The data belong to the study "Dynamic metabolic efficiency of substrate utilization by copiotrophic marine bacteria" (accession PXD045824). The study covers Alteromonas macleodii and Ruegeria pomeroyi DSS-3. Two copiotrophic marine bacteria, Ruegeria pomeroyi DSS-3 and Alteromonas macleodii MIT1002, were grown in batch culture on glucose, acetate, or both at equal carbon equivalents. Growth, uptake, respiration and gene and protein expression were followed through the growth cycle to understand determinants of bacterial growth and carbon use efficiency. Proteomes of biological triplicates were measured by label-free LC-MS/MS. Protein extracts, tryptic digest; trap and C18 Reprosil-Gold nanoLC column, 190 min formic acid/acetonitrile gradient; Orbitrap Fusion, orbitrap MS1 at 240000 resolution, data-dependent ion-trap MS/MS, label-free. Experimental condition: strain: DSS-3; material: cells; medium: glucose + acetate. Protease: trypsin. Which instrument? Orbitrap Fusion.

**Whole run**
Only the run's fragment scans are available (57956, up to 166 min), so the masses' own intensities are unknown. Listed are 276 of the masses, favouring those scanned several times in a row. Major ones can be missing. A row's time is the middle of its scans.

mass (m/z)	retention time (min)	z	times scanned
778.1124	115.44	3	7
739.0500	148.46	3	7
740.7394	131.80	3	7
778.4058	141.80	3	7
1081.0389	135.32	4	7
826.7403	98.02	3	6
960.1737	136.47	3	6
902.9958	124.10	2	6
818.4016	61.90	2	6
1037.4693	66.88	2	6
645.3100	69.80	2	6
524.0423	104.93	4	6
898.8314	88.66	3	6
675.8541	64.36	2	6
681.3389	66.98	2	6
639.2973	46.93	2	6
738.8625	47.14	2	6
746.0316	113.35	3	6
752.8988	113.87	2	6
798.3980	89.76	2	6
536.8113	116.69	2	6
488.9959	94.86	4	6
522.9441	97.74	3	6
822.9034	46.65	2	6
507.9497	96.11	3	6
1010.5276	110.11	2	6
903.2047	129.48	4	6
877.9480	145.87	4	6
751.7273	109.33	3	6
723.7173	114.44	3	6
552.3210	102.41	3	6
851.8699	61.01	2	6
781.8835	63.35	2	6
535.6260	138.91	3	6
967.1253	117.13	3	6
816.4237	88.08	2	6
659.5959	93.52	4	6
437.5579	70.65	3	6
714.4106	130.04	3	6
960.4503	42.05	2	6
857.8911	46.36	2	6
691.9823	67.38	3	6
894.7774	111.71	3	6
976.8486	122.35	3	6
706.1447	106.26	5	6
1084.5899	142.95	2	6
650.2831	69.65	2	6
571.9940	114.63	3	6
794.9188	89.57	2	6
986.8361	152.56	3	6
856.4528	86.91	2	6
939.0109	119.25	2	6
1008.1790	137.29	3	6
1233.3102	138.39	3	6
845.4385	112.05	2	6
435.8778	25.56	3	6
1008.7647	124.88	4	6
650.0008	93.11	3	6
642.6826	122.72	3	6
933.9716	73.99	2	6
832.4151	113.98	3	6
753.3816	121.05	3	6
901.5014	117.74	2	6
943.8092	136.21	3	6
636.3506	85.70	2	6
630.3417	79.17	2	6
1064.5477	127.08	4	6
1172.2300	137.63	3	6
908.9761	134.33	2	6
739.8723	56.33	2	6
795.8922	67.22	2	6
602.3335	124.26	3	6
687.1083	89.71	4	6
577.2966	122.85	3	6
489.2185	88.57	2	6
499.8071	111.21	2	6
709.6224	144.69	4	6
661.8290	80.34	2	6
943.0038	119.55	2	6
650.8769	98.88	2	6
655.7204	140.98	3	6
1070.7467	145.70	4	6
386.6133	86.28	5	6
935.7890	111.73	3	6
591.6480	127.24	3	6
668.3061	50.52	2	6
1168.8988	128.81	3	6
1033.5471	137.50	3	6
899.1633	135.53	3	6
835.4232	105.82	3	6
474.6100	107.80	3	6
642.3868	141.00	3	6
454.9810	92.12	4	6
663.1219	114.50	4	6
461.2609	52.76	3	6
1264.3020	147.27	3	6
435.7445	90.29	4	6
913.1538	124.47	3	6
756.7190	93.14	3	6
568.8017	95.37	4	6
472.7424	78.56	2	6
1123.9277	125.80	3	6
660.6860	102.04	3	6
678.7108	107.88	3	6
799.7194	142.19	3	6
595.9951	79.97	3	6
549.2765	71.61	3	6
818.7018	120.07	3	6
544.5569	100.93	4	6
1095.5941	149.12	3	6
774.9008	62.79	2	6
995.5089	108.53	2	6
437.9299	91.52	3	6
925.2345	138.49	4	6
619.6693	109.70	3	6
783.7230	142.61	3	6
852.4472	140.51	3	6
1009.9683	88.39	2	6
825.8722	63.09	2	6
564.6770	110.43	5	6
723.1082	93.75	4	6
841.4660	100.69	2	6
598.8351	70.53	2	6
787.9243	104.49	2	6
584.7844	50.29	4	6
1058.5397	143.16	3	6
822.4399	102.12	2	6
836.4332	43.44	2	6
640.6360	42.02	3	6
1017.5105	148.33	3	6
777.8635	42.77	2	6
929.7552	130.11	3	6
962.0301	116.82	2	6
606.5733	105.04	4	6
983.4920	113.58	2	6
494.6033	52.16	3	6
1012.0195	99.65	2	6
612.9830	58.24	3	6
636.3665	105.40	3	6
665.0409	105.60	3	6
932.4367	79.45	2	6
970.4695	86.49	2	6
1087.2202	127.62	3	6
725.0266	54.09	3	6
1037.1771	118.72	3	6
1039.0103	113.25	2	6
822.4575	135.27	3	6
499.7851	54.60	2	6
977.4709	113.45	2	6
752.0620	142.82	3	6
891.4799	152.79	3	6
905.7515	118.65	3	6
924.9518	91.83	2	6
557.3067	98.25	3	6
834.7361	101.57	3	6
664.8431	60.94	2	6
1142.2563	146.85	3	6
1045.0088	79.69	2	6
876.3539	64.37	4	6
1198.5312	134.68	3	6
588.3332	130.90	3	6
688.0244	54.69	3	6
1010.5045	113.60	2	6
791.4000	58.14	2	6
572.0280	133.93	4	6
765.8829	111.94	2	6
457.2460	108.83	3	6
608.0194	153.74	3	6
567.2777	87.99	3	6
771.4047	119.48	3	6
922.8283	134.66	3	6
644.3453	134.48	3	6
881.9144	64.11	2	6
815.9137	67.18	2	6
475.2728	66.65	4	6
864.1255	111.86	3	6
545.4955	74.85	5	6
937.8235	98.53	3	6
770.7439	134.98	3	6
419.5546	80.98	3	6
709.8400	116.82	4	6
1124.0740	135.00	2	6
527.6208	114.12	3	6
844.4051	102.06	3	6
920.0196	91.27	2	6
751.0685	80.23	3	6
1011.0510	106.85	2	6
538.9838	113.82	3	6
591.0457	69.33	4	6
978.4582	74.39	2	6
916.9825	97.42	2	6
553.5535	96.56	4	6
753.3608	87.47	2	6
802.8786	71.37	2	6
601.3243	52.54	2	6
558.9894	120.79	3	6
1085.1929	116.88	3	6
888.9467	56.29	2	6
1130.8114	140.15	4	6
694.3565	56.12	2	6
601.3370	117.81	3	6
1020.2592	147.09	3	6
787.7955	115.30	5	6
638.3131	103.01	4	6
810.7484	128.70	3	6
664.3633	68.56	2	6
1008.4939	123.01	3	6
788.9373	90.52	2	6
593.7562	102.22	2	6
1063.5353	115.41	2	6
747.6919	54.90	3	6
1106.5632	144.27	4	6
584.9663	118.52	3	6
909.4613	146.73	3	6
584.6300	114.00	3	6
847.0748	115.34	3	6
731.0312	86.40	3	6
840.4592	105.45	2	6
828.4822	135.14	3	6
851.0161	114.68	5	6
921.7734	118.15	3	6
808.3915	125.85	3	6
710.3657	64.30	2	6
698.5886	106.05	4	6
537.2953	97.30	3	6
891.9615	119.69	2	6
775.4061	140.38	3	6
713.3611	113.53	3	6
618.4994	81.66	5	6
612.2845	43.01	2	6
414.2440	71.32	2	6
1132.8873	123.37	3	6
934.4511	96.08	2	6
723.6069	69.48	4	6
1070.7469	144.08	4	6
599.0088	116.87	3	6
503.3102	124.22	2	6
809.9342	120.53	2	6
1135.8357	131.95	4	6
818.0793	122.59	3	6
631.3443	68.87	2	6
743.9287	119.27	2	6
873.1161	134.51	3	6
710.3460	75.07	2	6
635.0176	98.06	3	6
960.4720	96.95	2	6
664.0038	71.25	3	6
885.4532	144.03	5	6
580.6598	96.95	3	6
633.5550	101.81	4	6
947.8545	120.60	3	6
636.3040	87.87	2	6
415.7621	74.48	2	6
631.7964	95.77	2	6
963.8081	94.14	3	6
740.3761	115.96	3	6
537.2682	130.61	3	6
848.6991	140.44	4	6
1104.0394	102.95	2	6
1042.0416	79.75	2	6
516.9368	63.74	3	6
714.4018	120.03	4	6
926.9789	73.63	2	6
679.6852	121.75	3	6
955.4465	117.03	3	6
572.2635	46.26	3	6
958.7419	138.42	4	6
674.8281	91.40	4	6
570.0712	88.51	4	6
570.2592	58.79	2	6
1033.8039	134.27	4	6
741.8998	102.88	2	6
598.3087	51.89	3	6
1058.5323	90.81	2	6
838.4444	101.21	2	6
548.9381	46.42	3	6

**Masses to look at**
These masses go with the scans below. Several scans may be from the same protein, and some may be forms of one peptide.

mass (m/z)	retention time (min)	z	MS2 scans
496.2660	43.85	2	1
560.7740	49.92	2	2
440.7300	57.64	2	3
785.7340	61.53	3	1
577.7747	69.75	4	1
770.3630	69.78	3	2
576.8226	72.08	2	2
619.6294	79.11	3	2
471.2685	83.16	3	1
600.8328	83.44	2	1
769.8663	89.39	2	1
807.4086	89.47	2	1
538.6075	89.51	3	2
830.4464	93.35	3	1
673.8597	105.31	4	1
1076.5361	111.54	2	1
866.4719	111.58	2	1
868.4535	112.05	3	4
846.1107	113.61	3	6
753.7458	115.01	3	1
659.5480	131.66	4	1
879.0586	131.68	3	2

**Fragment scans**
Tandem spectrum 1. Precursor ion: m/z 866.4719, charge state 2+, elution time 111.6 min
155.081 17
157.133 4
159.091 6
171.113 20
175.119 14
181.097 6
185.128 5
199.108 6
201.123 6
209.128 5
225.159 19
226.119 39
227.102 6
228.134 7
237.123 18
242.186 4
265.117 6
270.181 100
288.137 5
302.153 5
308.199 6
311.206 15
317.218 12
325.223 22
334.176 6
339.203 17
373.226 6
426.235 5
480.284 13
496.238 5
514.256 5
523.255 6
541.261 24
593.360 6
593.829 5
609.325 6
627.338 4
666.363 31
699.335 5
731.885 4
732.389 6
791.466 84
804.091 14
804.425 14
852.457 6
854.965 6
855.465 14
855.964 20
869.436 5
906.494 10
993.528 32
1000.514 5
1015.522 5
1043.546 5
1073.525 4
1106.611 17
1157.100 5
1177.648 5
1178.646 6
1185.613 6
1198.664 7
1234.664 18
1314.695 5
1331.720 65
Candidates, best first:
1. LGVMPGALSDPTLYGIK (confident, 99%)
From: Ornithine cyclodeaminase/mu-crystallin family protein (SPO3832, Q5LLT9)
Peak annotations: 155.081: internal PG, 157.133: internal AL-CO, 171.113: b2, 181.097: internal PT-H2O, 185.128: internal AL, 199.108: internal PT, 201.123: internal LS, 226.119: internal PGA, 242.186: a3, 270.181: b3, 288.137: internal GVM, 317.218: y3, 334.176: internal LYG, 339.203: internal PGAL, 426.235: internal PGALS, 480.284: y4, 541.261: internal PGALSD, 593.360: y5, 609.325: y12-NH3²⁺, 666.363: y13²⁺, 731.885: y14²⁺, 732.389: y14²⁺ isotope, 791.466: y7, 906.494: y8, 993.528: y9, 1106.611: y10, 1177.648: y11, 1178.646: y11 isotope, 1234.664: y12, 1314.695: y13-NH3, 1331.720: y13

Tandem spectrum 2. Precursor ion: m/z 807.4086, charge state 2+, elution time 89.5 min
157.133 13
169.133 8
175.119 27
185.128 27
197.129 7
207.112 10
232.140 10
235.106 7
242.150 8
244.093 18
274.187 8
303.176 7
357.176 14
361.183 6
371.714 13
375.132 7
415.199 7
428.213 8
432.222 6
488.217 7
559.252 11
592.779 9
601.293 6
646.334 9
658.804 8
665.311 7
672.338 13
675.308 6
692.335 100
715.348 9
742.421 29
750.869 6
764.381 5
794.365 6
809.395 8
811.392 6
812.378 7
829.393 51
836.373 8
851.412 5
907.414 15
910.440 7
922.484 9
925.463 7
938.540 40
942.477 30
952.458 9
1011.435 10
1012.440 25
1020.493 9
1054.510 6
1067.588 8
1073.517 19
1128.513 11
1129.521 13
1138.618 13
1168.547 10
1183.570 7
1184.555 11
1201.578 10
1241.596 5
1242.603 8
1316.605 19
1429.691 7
Candidates, best first:
1. IAIDQMLHPYAGER (confident, 99%)
From: Adenine phosphoribosyltransferase (apt, Q5LNY7)
Peak annotations: 157.133: a2, 175.119: y1, 185.128: b2, 207.112: internal YA-CO, 235.106: internal YA, 244.093: internal DQ, 357.176: internal IDQ, 361.183: y3, 375.132: internal DQM, 415.199: y7²⁺, 428.213: internal AIDQ, 432.222: y4, 488.217: internal IDQM, 592.779: y10-NH3²⁺, 601.293: y10²⁺, 658.804: y11²⁺, 672.338: b6, 675.308: y6-NH3, 692.335: y6, 715.348: y12²⁺, 750.869: y13²⁺, 811.392: y7-H2O, 829.393: y7, 922.484: b8, 942.477: y8, 1073.517: y9, 1183.570: y10-H2O, 1184.555: y10-NH3, 1201.578: y10, 1316.605: y11, 1429.691: y12
Another precursor seems to contribute: TPGGPDSLSLENIAEPVPGKGEVR, 3+, precursor 807.09. Ions: 274.187: y2, 742.421: y7, 812.378: b9, 925.463: b10, 938.540: y9, 1054.510: b11, 1067.588: y10, 1138.618: y11, 1168.547: b12

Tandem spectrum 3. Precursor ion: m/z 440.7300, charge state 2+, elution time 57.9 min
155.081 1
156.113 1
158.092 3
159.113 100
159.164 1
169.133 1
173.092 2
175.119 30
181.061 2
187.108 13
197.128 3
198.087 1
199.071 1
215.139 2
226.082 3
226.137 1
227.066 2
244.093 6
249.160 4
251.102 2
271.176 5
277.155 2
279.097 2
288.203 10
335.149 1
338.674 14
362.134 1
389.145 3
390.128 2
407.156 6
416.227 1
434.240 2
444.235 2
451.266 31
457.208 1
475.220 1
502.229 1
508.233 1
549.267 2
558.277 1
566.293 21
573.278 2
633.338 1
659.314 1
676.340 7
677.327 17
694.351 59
Candidates, best first:
1. SVQDYIR (confident, 99%)
From: Adenine phosphoribosyltransferase (apt, Q5LNY7)
Peak annotations: 158.092: y1-NH3, 159.113: a2, 175.119: y1, 187.108: b2, 244.093: internal QD, 249.160: internal YI-CO, 251.102: internal DY-CO, 271.176: y2-NH3, 277.155: internal YI, 279.097: internal DY, 288.203: y2, 338.674: y5-H2O²⁺, 407.156: internal QDY, 434.240: y3-NH3, 451.266: y3, 549.267: y4-NH3, 566.293: y4, 676.340: y5-H2O, 677.327: y5-NH3, 694.351: y5

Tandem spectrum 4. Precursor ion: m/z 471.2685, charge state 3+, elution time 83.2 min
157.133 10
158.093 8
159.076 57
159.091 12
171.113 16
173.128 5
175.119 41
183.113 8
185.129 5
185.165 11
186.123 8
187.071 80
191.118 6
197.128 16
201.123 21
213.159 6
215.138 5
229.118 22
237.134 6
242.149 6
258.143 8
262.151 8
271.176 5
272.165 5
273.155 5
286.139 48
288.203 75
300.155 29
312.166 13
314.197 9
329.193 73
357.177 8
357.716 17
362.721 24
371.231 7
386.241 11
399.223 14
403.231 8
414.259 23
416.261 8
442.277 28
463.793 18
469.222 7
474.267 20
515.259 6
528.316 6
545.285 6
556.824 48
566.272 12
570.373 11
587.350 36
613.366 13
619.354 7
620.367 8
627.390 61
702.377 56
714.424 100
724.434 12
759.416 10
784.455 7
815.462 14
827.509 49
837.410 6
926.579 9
Candidates, best first:
1. GEIGEVLSGKIPGR (confident, 99%)
From: Ornithine cyclodeaminase/mu-crystallin family protein (SPO3832, Q5LLT9)
Peak annotations: 158.093: y1-NH3, 159.076: a2, 171.113: internal IG, 173.128: internal LS-CO, 175.119: y1, 183.113: internal LS-H2O, 185.165: internal VL-CO, 186.123: internal GK, 187.071: b2, 201.123: internal LS, 213.159: internal VL, 229.118: internal EV, 258.143: internal LSG, 273.155: internal SGK, 286.139: internal GEV, 300.155: b3, 312.166: y3-NH3, 314.197: y6²⁺, 329.193: y3, 357.177: b4, 357.716: y7²⁺, 386.241: internal LSGK, 399.223: internal IGEV, 414.259: y8²⁺, 442.277: y4, 463.793: y9²⁺, 528.316: y10²⁺, 556.824: y11²⁺, 570.373: y5, 613.366: y12²⁺, 627.390: y6, 714.424: y7, 827.509: y8, 926.579: y9

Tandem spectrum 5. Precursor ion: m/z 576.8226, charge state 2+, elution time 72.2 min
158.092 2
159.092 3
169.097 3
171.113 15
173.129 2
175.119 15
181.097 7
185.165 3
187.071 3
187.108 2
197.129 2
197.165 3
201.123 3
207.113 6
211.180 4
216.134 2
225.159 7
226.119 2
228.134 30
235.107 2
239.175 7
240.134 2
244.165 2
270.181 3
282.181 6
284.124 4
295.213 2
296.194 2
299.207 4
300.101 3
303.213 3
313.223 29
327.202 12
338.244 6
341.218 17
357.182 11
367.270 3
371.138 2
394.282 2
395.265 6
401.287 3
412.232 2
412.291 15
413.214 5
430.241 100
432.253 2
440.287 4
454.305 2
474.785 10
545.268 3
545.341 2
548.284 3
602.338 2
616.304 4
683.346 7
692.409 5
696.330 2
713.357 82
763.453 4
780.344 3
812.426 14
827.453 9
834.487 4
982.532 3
Candidates, best first:
1. GLGLVPADPASR (confident, 99%)
From: Maleylacetoacetate isomerase (hmgC, Q5LVM1)
Peak annotations: 158.092: y1-NH3, 169.097: internal PA, 171.113: b2, 175.119: y1, 187.071: internal AD, 197.129: internal VP, 228.134: b3, 270.181: internal GLV, 284.124: internal PAD, 313.223: a4, 341.218: b4, 357.182: y7²⁺, 412.232: y4-H2O, 412.291: a5, 413.214: y4-NH3, 430.241: y4, 440.287: b5, 545.268: y5, 616.304: y6, 696.330: y7-NH3, 713.357: y7, 812.426: y8, 982.532: y10

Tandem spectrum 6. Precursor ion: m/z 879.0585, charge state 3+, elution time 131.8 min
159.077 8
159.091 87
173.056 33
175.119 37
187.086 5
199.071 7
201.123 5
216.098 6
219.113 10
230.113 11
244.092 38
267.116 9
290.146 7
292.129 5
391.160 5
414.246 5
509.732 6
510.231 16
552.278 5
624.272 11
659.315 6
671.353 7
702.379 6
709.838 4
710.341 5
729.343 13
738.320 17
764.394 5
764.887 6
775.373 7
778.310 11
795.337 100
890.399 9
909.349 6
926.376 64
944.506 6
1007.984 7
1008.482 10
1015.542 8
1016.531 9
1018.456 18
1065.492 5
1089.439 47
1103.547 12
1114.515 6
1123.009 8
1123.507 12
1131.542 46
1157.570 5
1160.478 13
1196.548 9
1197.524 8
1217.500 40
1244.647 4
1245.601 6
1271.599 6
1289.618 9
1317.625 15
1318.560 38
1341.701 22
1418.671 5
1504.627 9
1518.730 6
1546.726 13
Candidates, best first:
1. DGAFDDLRQLWTGAYMGNNGYDR (confident, 99%)
From: NADH-dependent flavin oxidoreductase, Oye family (SPO2615, Q5LQ81)
Peak annotations: 159.077: internal TG, 159.091: Imm-W, 173.056: b2, 175.119: y1, 216.098: a3, 219.113: internal AF, 230.113: internal TGA, 244.092: b3, 290.146: y2, 292.129: internal GAY, 391.160: b4, 509.732: b9²⁺, 510.231: y4, 624.272: y5, 659.315: b11²⁺, 709.838: b12²⁺, 710.341: b12²⁺ isotope, 729.343: b13-H2O²⁺, 738.320: y6, 778.310: y7-NH3, 795.337: y7, 890.399: b8, 909.349: y8-NH3, 926.376: y8, 1007.984: y17²⁺, 1008.482: y17²⁺ isotope, 1018.456: b9, 1065.492: y18²⁺, 1089.439: y9, 1103.547: a10, 1114.515: b10-NH3, 1123.009: y19²⁺, 1123.507: y19²⁺ isotope, 1131.542: b10, 1160.478: y10, 1196.548: y20²⁺, 1217.500: y11, 1289.618: a11, 1317.625: b11, 1418.671: b12, 1504.627: y13, 1518.730: a14, 1546.726: b14

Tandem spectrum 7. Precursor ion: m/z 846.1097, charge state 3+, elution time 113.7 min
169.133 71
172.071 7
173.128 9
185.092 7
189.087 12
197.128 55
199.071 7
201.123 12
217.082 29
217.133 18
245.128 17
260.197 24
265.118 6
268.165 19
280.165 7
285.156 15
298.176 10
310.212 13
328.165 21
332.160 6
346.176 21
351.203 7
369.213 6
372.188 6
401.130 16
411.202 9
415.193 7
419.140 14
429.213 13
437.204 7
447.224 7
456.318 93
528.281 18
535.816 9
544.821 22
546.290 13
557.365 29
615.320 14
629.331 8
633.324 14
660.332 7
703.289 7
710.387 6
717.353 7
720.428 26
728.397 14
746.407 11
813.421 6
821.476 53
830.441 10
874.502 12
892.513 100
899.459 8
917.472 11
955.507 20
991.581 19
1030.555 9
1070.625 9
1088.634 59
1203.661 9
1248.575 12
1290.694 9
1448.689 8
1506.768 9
Candidates, best first:
1. LSPFTTVNGISESDPVATYTPVIK (confident, 99%)
From: NADH-dependent flavin oxidoreductase, Oye family (SPO2615, Q5LQ81)
Peak annotations: 169.133: internal PV-CO, 172.071: internal NG, 173.128: a2, 185.092: internal SP, 189.087: internal SE-CO, 197.128: internal PV, 199.071: internal SE-H2O, 201.123: b2, 217.082: internal SE, 217.133: internal PF-CO, 245.128: internal PF, 260.197: y2, 265.118: internal TY, 268.165: internal PVA, 280.165: b3-H2O, 285.156: internal NGI, 298.176: b3, 310.212: internal PVI, 328.165: internal PFT-H2O, 332.160: internal SPF, 346.176: internal PFT, 369.213: internal PVAT, 372.188: internal TVNG, 419.140: internal SESD, 437.204: internal ATYT, 447.224: internal PFTT, 456.318: y4, 528.281: b5-H2O, 535.816: y10-H2O²⁺, 544.821: y10²⁺, 546.290: b5, 557.365: y5, 629.331: b6-H2O, 633.324: internal PVATYT, 660.332: internal PFTTVN, 720.428: y6, 728.397: b7-H2O, 746.407: b7, 821.476: y7, 874.502: y8-H2O, 892.513: y8, 899.459: b9-H2O, 917.472: b9, 991.581: y9, 1030.555: b10, 1070.625: y10-H2O, 1088.634: y10, 1203.661: y11, 1290.694: y12, 1448.689: b14, 1506.768: y14

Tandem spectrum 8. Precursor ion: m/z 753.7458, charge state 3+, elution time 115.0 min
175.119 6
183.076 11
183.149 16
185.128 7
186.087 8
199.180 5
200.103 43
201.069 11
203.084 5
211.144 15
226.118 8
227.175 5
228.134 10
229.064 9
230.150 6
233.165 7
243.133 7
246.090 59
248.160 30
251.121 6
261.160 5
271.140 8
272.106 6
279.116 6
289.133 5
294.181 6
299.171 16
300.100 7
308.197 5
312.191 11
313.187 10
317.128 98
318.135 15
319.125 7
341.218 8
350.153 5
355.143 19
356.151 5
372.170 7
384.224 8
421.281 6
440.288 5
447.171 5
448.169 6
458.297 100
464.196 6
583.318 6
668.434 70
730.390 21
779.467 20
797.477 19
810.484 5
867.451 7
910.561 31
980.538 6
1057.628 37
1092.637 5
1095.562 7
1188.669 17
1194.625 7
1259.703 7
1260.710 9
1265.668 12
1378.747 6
Candidates, best first:
1. AQVQALAQAIAVDIHPVC(cam)NLK (fairly confident, 90%)
From: Maleylacetoacetate isomerase (hmgC, Q5LVM1)
Peak annotations: 183.076: b2-NH3, 200.103: b2, 299.171: b3, 730.390: y6, 867.451: y7, 980.538: y8, 1095.562: y9, 1194.625: y10, 1265.668: y11, 1378.747: y12
Another precursor seems to contribute: MNAMFLEPLPITK, 2+, precursor 752.90. Ions: 246.090: b2, 248.160: y2, 317.128: b3, 448.169: b4, 458.297: y4, 668.434: y6, 797.477: y7, 910.561: y8, 1057.628: y9, 1188.669: y10, 1259.703: y11

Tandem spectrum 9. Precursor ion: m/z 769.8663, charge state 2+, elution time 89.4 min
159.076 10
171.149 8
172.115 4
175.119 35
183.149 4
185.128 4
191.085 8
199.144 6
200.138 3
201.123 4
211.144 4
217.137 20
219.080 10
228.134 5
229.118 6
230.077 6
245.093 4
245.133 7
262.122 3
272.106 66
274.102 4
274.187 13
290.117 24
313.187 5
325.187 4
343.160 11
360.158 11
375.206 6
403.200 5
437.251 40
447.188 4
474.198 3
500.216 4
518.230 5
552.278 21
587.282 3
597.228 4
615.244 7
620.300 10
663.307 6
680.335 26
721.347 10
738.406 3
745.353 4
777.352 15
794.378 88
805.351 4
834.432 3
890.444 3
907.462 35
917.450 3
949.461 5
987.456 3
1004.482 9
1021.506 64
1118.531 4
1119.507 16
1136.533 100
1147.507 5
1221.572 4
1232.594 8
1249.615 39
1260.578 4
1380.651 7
Candidates, best first:
1. ASMLDNLNQDYVR (confident, 99%)
From: Peptide/nickel/opine uptake family ABC transporter, permease protein (SPO2815, Q5LPN3)
Peak annotations: 159.076: b2, 175.119: y1, 191.085: internal SM-CO, 200.138: internal NL-CO, 201.123: internal LD-CO, 217.137: internal ML-CO, 219.080: internal SM, 228.134: internal NL, 229.118: internal LD, 230.077: internal DN, 245.133: internal ML, 262.122: a3, 272.106: b3-H2O, 274.187: y2, 290.117: b3, 343.160: internal LDN, 360.158: internal MLD, 375.206: a4, 403.200: b4, 437.251: y3, 447.188: internal SMLD, 474.198: internal MLDN, 500.216: b5-H2O, 518.230: b5, 552.278: y4, 615.244: b6-NH3, 663.307: y5-NH3, 680.335: y5, 745.353: b7, 777.352: y6-NH3, 794.378: y6, 890.444: y7-NH3, 907.462: y7, 987.456: b9, 1004.482: y8-NH3, 1021.506: y8, 1118.531: y9-H2O, 1119.507: y9-NH3, 1136.533: y9, 1232.594: y10-NH3, 1249.615: y10, 1380.651: y11
Another precursor seems to contribute: VVNPIMTETVGGSADLTGSNNTK, 3+, precursor 769.05. Ions: 199.144: b2, 313.187: b3, 620.300: y6, 721.347: y7, 834.432: y8, 949.461: y9, 1221.572: y13

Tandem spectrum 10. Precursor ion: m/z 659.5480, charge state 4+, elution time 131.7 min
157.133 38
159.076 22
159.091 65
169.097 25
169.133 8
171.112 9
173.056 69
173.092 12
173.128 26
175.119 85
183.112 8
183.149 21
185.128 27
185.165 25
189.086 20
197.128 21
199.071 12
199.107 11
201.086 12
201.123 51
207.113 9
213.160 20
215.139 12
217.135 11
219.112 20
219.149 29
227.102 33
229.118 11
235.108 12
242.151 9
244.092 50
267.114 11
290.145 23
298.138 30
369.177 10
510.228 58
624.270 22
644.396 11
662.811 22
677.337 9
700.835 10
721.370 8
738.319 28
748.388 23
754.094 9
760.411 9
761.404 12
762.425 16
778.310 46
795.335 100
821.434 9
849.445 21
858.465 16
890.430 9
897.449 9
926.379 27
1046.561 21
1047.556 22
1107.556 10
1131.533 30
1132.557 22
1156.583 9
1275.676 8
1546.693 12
Same neutral mass as scan 6, at another charge and at about the same time. The peaks in common include scan 6's b10, y1, y2, y4, y5, y6, y7 and y8.
Candidates, best first:
1. DGAFDDLRQLWTGAYMGNNGYDR (fairly confident, 90%)
From: NADH-dependent flavin oxidoreductase, Oye family (SPO2615, Q5LQ81)
Peak annotations: 159.076: internal TG, 159.091: Imm-W, 173.056: b2, 175.119: y1, 201.123: internal DL-CO, 207.113: internal AY-CO, 219.112: internal AF, 229.118: internal DL, 235.108: internal AY, 242.151: internal QL, 244.092: b3, 290.145: y2, 510.228: y4, 624.270: y5, 700.835: b12-H2O²⁺, 738.319: y6, 778.310: y7-NH3, 795.335: y7, 926.379: y8, 1131.533: b10

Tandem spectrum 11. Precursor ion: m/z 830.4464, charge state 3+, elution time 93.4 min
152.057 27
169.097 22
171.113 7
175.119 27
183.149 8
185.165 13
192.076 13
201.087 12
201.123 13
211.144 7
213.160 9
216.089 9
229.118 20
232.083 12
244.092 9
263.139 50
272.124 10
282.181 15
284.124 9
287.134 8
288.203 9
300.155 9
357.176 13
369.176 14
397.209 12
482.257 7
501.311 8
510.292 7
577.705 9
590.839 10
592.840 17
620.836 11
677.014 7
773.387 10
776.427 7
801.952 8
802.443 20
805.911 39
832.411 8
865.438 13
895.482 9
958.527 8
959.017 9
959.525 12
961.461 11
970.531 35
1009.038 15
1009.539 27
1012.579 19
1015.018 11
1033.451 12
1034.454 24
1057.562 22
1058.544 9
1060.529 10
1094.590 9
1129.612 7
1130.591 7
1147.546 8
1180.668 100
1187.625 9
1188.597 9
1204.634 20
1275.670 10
Candidates, best first: unidentified

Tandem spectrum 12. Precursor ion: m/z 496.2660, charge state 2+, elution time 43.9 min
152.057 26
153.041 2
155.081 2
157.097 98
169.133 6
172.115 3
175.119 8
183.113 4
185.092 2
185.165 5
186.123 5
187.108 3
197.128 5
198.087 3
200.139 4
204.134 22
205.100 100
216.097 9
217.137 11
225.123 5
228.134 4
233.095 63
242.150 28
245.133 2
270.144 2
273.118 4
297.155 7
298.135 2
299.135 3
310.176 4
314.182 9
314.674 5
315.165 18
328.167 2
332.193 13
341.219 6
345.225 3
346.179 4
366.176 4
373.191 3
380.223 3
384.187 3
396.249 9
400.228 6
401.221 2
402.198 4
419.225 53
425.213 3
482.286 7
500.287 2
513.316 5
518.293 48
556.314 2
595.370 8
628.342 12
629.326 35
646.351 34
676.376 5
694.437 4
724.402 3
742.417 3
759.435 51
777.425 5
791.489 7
Candidates, best first:
1. TMIQVSQGK (confident, 99%)
From: Ornithine cyclodeaminase/mu-crystallin family protein (SPO3832, Q5LLT9)
Peak annotations: 186.123: y2-H2O, 187.108: y2-NH3, 198.087: internal SQ-H2O, 200.139: internal QV-CO, 204.134: y2, 205.100: a2, 216.097: internal SQ, 217.137: internal MI-CO, 228.134: internal QV, 233.095: b2, 242.150: internal IQ, 245.133: internal MI, 273.118: internal SQG, 314.182: y3-H2O, 314.674: y6-H2O²⁺, 315.165: y3-NH3, 328.167: b3-H2O, 332.193: y3, 341.219: internal IQV, 346.179: b3, 373.191: internal MIQ, 380.223: y7²⁺, 402.198: y4-NH3, 419.225: y4, 500.287: y5-H2O, 518.293: y5, 628.342: y6-H2O, 629.326: y6-NH3, 646.351: y6, 759.435: y7

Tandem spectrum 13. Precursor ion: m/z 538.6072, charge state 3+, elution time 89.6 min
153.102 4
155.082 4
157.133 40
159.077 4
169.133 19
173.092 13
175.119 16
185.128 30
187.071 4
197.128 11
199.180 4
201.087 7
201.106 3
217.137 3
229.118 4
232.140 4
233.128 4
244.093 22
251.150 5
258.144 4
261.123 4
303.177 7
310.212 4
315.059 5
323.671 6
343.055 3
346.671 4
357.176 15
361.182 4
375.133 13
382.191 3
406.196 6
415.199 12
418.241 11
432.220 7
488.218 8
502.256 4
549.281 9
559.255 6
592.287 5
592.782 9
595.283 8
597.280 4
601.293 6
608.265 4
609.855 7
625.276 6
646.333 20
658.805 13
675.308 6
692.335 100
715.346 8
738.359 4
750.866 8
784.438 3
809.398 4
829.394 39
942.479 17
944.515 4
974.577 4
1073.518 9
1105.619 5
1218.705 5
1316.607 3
The same neutral mass as scan 2, in a different charge state and at about the same time. The peaks in common include that scan's y7²⁺, y8, y9, y10²⁺, y11, y11²⁺, y12²⁺ and y13²⁺.
Candidates, best first:
1. IAIDQMLHPYAGER (confident, 99%)
From: Adenine phosphoribosyltransferase (apt, Q5LNY7)
Peak annotations: 157.133: a2, 159.077: internal GE-CO, 175.119: y1, 185.128: b2, 187.071: internal GE, 229.118: internal ID, 233.128: internal PY-CO, 244.093: internal DQ, 251.150: internal LH, 261.123: internal PY, 346.671: y6²⁺, 357.176: internal IDQ, 361.182: y3, 375.133: internal DQM, 382.191: internal MLH, 406.196: y7-H2O²⁺, 415.199: y7²⁺, 432.220: y4, 488.218: internal IDQM, 592.287: y10-H2O²⁺, 592.782: y10-NH3²⁺, 595.283: y5, 601.293: y10²⁺, 658.805: y11²⁺, 675.308: y6-NH3, 692.335: y6, 715.346: y12²⁺, 750.866: y13²⁺, 829.394: y7, 942.479: y8, 1073.518: y9, 1316.607: y11
Another precursor seems to contribute: KLQLSMTYPMSVGR, 3+, precursor 537.62. Ions: 232.140: y2, 418.241: y4, 549.281: y5, 646.333: y6, 809.398: y7

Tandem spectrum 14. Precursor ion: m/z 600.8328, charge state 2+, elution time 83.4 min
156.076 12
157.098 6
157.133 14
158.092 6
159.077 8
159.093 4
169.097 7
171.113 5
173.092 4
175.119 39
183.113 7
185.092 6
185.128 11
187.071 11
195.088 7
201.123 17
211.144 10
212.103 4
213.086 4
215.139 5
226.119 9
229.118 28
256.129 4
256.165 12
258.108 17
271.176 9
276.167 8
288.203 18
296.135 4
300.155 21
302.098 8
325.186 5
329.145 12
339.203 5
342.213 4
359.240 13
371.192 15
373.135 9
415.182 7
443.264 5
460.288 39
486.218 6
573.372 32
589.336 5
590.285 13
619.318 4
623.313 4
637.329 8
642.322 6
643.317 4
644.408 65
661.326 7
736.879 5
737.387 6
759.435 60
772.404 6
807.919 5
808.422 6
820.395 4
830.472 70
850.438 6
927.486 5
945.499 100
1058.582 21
Candidates, best first:
1. AALDADAITAIR (confident, 99%)
From: Ornithine cyclodeaminase/mu-crystallin family protein (SPO3832, Q5LLT9)
Peak annotations: 157.133: internal AL-CO, 158.092: y1-NH3, 159.077: internal DA-CO, 173.092: internal TA, 175.119: y1, 185.128: internal AL, 187.071: internal DA, 201.123: internal LD-CO, 215.139: internal IT, 229.118: internal LD, 256.165: b3, 258.108: internal ADA, 271.176: y2-NH3, 288.203: y2, 300.155: internal ALD, 302.098: internal DAD, 342.213: y3-NH3, 359.240: y3, 371.192: b4, 373.135: internal DADA, 415.182: internal LDAD, 443.264: y4-NH3, 460.288: y4, 573.372: y5, 644.408: y6, 759.435: y7, 830.472: y8, 927.486: y9-H2O, 945.499: y9, 1058.582: y10

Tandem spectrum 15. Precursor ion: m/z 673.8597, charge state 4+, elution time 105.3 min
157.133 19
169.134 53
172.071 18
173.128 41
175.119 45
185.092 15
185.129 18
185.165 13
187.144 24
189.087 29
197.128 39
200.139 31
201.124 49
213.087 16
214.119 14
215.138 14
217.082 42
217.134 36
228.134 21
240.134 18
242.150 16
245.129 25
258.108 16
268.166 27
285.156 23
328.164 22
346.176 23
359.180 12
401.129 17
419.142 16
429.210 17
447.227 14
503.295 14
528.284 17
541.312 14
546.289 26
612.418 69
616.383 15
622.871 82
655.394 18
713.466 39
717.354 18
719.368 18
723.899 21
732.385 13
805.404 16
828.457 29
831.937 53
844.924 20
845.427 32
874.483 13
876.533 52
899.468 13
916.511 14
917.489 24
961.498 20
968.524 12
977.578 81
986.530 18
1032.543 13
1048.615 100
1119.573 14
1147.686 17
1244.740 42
Relative to scan 7, the neutral mass is about 156.10 Da heavier. The peaks in common include scan 7's b2 and b5. Moved by the same mass: scan 7's y4 to 612.418 (y5 here), y5 to 713.466 (y6 here), y6 to 876.533 (y7 here), y7 to 977.578 (y8 here), y8 to 1048.615 (y9 here).
Candidates, best first:
1. LSPFTTVNGISESDPVATYTPVIKR (confident, 99%)
From: NADH-dependent flavin oxidoreductase, Oye family (SPO2615, Q5LQ81)
Peak annotations: 169.134: internal PV-CO, 172.071: internal NG, 173.128: a2, 175.119: y1, 185.092: internal SP, 189.087: internal SE-CO, 197.128: internal PV, 200.139: y3-NH3²⁺, 201.124: b2, 213.087: internal DP, 214.119: internal VN, 217.082: internal SE, 217.134: internal PF-CO, 245.129: internal PF, 268.166: internal PVA, 285.156: internal NGI, 328.164: internal PFT-H2O, 346.176: internal PFT, 419.142: internal SESD, 447.227: internal PFTT, 528.284: b5-H2O, 546.289: b5, 612.418: y5, 622.871: y11²⁺, 713.466: y6, 723.899: y13²⁺, 831.937: y15²⁺, 876.533: y7, 899.468: b9-H2O, 977.578: y8, 1048.615: y9, 1147.686: y10, 1244.740: y11

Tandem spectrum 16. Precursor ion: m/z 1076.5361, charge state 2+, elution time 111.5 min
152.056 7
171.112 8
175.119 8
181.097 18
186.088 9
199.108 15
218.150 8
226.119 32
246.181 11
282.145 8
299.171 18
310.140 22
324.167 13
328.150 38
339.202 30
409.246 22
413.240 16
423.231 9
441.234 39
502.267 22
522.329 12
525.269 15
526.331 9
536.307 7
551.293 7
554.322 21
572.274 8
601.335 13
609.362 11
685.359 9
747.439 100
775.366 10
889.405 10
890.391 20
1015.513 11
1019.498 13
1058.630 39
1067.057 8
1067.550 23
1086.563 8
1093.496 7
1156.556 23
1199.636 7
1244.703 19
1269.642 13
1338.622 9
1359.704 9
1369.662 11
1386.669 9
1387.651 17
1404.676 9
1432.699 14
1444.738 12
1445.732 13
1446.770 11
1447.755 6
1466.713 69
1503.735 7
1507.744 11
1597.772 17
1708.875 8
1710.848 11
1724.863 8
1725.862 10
Candidates, best first:
1. LDSYGLAYLHMIEGQTGGAR (fairly confident, 90%)
From: NADH-dependent flavin oxidoreductase, Oye family (SPO2615, Q5LQ81)
Peak annotations: 175.119: y1, 572.274: y6-NH3, 775.366: y8, 1019.498: y10, 1156.556: y11, 1269.642: y12, 1432.699: y13, 1503.735: y14
Another precursor seems to contribute: QGIKDYSDWPTIPQLYVK, 2+, precursor 1076.06. Ions: 186.088: b2, 246.181: y2, 299.171: b3, 409.246: y3, 522.329: y4, 747.439: y6, 1058.630: y9, 1093.496: b9, 1244.703: y10, 1404.676: b12, 1446.770: y12, 1724.863: y14

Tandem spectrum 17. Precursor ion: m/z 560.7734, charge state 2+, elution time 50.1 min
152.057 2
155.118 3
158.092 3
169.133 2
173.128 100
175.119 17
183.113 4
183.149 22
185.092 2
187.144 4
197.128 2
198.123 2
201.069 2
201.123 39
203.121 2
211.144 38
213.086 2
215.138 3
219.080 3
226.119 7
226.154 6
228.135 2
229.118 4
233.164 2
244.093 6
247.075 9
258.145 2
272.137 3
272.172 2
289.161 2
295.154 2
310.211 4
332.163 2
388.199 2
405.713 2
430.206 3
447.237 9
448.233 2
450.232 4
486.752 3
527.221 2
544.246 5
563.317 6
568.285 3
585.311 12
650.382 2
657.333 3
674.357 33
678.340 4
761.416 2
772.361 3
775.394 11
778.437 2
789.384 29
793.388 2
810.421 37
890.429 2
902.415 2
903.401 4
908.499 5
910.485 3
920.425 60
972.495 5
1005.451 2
Candidates, best first:
1. TVMDINGTNR (confident, 99%)
From: Ornithine cyclodeaminase/mu-crystallin family protein (SPO3832, Q5LLT9)
Peak annotations: 158.092: y1-NH3, 173.128: a2, 175.119: y1, 183.113: b2-H2O, 201.123: b2, 219.080: internal MD-CO, 228.135: internal IN, 229.118: internal DI, 247.075: internal MD, 272.137: y2-NH3, 289.161: y2, 332.163: b3, 430.206: y4-NH3, 544.246: y5-NH3, 657.333: y6-NH3, 674.357: y6, 772.361: y7-NH3, 789.384: y7, 902.415: y8-H2O, 903.401: y8-NH3, 920.425: y8

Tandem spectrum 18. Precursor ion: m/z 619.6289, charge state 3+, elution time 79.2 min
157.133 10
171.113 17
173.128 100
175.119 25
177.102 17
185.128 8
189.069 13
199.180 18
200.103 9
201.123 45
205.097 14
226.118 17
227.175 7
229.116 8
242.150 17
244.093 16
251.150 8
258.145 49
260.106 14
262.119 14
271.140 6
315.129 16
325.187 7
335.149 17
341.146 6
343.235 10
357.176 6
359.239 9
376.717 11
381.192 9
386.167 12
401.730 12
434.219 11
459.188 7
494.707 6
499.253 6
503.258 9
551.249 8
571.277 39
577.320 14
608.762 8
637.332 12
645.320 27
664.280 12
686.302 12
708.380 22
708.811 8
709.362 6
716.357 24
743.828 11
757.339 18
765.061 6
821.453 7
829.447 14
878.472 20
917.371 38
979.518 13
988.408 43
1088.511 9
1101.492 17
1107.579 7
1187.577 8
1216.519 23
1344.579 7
Candidates, best first:
1. SLGIAAQDLAC(cam)ADHVC(cam)R (confident, 99%)
From: Ornithine cyclodeaminase/mu-crystallin family protein (SPO3832, Q5LLT9)
Peak annotations: 157.133: internal IA-CO, 171.113: internal LG, 173.128: a2, 175.119: y1, 185.128: internal IA, 200.103: internal AQ, 201.123: b2, 229.116: internal DL, 242.150: internal GIA, 244.093: internal QD, 258.145: b3, 260.106: internal VC(cam), 271.140: internal AAQ, 315.129: internal AQD, 335.149: y2, 357.176: internal QDL, 386.167: internal AAQD, 434.219: y3, 459.188: y7²⁺, 494.707: y8²⁺, 551.249: y9²⁺, 571.277: y4, 608.762: y10²⁺, 664.280: y11-NH3²⁺, 686.302: y5, 743.828: y13²⁺, 757.339: y6, 917.371: y7, 988.408: y8, 1101.492: y9, 1216.519: y10, 1344.579: y11

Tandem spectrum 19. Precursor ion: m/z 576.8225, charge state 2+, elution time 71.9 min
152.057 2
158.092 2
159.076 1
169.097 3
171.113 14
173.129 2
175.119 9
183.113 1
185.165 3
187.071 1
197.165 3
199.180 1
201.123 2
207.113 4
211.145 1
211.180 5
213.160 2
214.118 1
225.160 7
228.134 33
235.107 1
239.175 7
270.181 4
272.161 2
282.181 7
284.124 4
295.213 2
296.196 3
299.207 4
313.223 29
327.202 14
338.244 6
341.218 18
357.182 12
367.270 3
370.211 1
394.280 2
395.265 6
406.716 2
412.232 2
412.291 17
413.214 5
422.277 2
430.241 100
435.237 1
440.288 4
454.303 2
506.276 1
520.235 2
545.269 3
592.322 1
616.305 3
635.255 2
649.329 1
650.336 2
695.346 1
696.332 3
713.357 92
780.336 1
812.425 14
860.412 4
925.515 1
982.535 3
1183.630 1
The same precursor as scan 5 and at about the same time. Recurring here: scan 5's y1, y4, y5, y6, y7, y7²⁺, y8 and y10.
Candidates, best first:
1. GLGLVPADPASR (confident, 99%)
From: Maleylacetoacetate isomerase (hmgC, Q5LVM1)
Peak annotations: 158.092: y1-NH3, 159.076: internal AS, 169.097: internal PA, 171.113: b2, 175.119: y1, 185.165: internal LV-CO, 187.071: internal AD, 213.160: internal LV, 228.134: b3, 270.181: internal GLV, 284.124: internal PAD, 313.223: a4, 341.218: b4, 357.182: y7²⁺, 406.716: y8²⁺, 412.232: y4-H2O, 412.291: a5, 413.214: y4-NH3, 422.277: b5-H2O, 430.241: y4, 440.288: b5, 545.269: y5, 616.305: y6, 695.346: y7-H2O, 696.332: y7-NH3, 713.357: y7, 812.425: y8, 925.515: y9, 982.535: y10

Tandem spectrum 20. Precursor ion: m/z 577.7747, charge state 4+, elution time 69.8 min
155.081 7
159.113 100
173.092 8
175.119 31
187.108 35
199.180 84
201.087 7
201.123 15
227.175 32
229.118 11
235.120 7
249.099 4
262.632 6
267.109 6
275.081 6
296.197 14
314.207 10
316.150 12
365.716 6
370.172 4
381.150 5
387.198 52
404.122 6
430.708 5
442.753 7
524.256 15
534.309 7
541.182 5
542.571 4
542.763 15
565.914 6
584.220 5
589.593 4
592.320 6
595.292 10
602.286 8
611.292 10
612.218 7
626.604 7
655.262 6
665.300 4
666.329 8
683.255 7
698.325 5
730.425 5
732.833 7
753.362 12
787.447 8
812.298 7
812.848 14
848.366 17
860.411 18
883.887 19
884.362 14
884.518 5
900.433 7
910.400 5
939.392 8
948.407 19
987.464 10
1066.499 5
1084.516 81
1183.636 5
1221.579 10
Candidates, best first:
1. LLSVEAAC(cam)NEHPSFSAAHPDR (confident, 99%)
From: Maleylacetoacetate isomerase (hmgC, Q5LVM1)
Peak annotations: 159.113: internal SV-CO, 173.092: internal EA-CO, 175.119: y1, 187.108: internal SV, 199.180: a2, 201.087: internal EA, 201.123: internal LS, 227.175: b2, 229.118: internal VE, 235.120: internal HP, 249.099: internal EH-H2O, 262.632: y4²⁺, 267.109: internal EH, 275.081: internal C(cam)N, 296.197: b3-H2O, 314.207: b3, 316.150: internal SVE, 370.172: y3-NH3, 381.150: internal NEH, 387.198: y3, 404.122: internal C(cam)NE, 524.256: y4, 541.182: internal C(cam)NEH, 542.763: y10²⁺, 565.914: y15³⁺, 589.593: y16³⁺, 595.292: y5, 602.286: y11-H2O²⁺, 611.292: y11²⁺, 666.329: y6, 732.833: y13²⁺, 753.362: y7, 812.848: y14²⁺, 848.366: y15²⁺, 883.887: y16²⁺, 900.433: y8, 948.407: y17²⁺, 987.464: y9, 1066.499: y10-H2O, 1084.516: y10, 1221.579: y11

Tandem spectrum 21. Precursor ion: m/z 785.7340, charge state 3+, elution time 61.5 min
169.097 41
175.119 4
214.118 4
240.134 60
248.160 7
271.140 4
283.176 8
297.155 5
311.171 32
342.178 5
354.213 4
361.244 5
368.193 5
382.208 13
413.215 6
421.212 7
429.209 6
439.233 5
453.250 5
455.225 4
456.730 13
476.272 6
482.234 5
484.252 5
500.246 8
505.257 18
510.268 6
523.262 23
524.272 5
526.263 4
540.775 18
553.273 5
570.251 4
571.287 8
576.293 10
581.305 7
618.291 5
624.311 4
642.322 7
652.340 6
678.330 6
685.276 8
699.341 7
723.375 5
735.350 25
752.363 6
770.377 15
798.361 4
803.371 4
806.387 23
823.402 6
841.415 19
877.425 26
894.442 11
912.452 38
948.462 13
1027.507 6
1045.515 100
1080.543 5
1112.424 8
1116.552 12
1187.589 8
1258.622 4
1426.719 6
Candidates, best first: no reliable match

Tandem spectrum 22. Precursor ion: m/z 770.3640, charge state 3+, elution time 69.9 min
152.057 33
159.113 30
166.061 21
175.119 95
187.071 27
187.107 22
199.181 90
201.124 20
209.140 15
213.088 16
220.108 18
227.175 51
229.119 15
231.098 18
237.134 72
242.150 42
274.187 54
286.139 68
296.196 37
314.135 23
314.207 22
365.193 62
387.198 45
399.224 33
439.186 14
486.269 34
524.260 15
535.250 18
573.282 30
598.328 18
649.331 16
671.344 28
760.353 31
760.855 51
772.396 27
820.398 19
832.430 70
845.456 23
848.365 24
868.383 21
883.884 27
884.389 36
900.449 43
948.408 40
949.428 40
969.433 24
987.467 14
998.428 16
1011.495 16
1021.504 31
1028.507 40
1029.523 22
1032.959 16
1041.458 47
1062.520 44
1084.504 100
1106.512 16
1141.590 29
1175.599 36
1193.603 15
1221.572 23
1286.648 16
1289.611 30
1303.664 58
Candidates, best first:
1. LLSVEAAC(cam)NEHPSFSAAHPDR at M+1 (confident, 99%)
From: Maleylacetoacetate isomerase (hmgC, Q5LVM1)
Peak annotations: 175.119: y1, 199.181: a2, 227.175: b2, 296.196: b3-H2O, 314.207: b3, 387.198: y3, 524.260: y4, 848.365: y15²⁺, 883.884: y16²⁺, 884.389: y16²⁺ isotope, 948.408: y17²⁺, 987.467: y9, 1041.458: y19²⁺, 1084.504: y10, 1221.572: y11

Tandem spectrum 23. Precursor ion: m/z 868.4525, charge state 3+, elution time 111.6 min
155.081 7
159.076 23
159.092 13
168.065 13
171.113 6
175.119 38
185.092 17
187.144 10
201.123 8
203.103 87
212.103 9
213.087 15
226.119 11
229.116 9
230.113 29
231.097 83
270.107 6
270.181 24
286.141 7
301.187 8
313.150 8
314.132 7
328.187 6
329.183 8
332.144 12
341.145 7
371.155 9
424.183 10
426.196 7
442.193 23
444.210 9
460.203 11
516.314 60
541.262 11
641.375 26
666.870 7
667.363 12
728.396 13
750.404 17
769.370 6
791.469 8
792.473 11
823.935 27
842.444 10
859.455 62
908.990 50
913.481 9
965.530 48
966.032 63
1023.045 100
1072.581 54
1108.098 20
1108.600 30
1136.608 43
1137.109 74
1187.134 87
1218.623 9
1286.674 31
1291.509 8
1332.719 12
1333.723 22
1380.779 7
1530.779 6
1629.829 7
Candidates, best first:
1. TETGAVDLVAFGRPYIANPDLVER (confident, 99%)
From: NADH-dependent flavin oxidoreductase, Oye family (SPO2615, Q5LQ81)
Peak annotations: 159.076: internal TG, 171.113: internal AV, 175.119: y1, 203.103: a2, 212.103: internal NP, 213.087: b2-H2O, 230.113: internal TGA, 231.097: b2, 286.141: internal AVD, 314.132: b3-H2O, 328.187: internal VDL, 329.183: internal TGAV, 332.144: b3, 371.155: b4-H2O, 442.193: b5-H2O, 460.203: b5, 516.314: y4, 541.262: b6-H2O, 728.396: y6, 750.404: y13²⁺, 769.370: b8-H2O, 823.935: y14²⁺, 842.444: y7, 859.455: y15²⁺, 908.990: y16²⁺, 913.481: y8, 965.530: y17²⁺, 966.032: y17²⁺ isotope, 1023.045: y18²⁺, 1072.581: y19²⁺, 1108.098: y20²⁺, 1108.600: y20²⁺ isotope, 1136.608: y21²⁺, 1137.109: y21²⁺ isotope, 1187.134: y22²⁺, 1286.674: y11, 1629.829: y14-NH3

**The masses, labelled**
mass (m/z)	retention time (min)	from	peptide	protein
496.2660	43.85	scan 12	TMIQVSQGK	Ornithine cyclodeaminase/mu-crystallin family protein (Q5LLT9)
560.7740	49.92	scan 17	TVMDINGTNR	Ornithine cyclodeaminase/mu-crystallin family protein (Q5LLT9)
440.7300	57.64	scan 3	SVQDYIR	apt
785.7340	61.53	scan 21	not assigned	-
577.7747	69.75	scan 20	LLSVEAAC(cam)NEHPSFSAAHPDR	hmgC
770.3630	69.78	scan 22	LLSVEAAC(cam)NEHPSFSAAHPDR at M+1	hmgC
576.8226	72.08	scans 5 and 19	GLGLVPADPASR	hmgC
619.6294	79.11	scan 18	SLGIAAQDLAC(cam)ADHVC(cam)R	Ornithine cyclodeaminase/mu-crystallin family protein (Q5LLT9)
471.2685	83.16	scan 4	GEIGEVLSGKIPGR	Ornithine cyclodeaminase/mu-crystallin family protein (Q5LLT9)
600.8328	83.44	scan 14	AALDADAITAIR	Ornithine cyclodeaminase/mu-crystallin family protein (Q5LLT9)
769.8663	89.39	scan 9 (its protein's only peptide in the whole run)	ASMLDNLNQDYVR	Peptide/nickel/opine uptake family ABC transporter, permease protein (Q5LPN3) (rests on one peptide)
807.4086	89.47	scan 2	IAIDQMLHPYAGER	apt
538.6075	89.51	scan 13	IAIDQMLHPYAGER	apt
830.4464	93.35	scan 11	not assigned	-
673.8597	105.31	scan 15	LSPFTTVNGISESDPVATYTPVIKR	NADH-dependent flavin oxidoreductase, Oye family (Q5LQ81)
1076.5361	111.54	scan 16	LDSYGLAYLHMIEGQTGGAR	NADH-dependent flavin oxidoreductase, Oye family (Q5LQ81)
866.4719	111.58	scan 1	LGVMPGALSDPTLYGIK	Ornithine cyclodeaminase/mu-crystallin family protein (Q5LLT9)
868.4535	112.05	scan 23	TETGAVDLVAFGRPYIANPDLVER	NADH-dependent flavin oxidoreductase, Oye family (Q5LQ81)
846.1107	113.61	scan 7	LSPFTTVNGISESDPVATYTPVIK	NADH-dependent flavin oxidoreductase, Oye family (Q5LQ81)
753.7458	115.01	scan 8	AQVQALAQAIAVDIHPVC(cam)NLK	hmgC
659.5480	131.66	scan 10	DGAFDDLRQLWTGAYMGNNGYDR	NADH-dependent flavin oxidoreductase, Oye family (Q5LQ81)
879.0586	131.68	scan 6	DGAFDDLRQLWTGAYMGNNGYDR	NADH-dependent flavin oxidoreductase, Oye family (Q5LQ81)

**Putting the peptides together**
- Scans 1, 4, 12, 14, 17 and 18: 6 peptides of Ornithine cyclodeaminase/mu-crystallin family protein (SPO3832, Q5LLT9). These scans cover residues 25-33, 40-66, 98-109, 272-285 and 296-312 of its 315 residues.
- Scans 2, 3 and 13: 2 peptides of Adenine phosphoribosyltransferase (apt, Q5LNY7). These scans cover residues 6-12 and 39-52 of its 179 residues.
- Scans 5, 8, 19, 20 and 22: 3 peptides of Maleylacetoacetate isomerase (hmgC, Q5LVM1). These scans cover residues 80-112 and 188-208 of its 213 residues.
- Scans 6, 7, 10, 15, 16 and 23: 5 peptides of NADH-dependent flavin oxidoreductase, Oye family (SPO2615, Q5LQ81). These scans cover residues 229-296 and 303-326 of its 358 residues.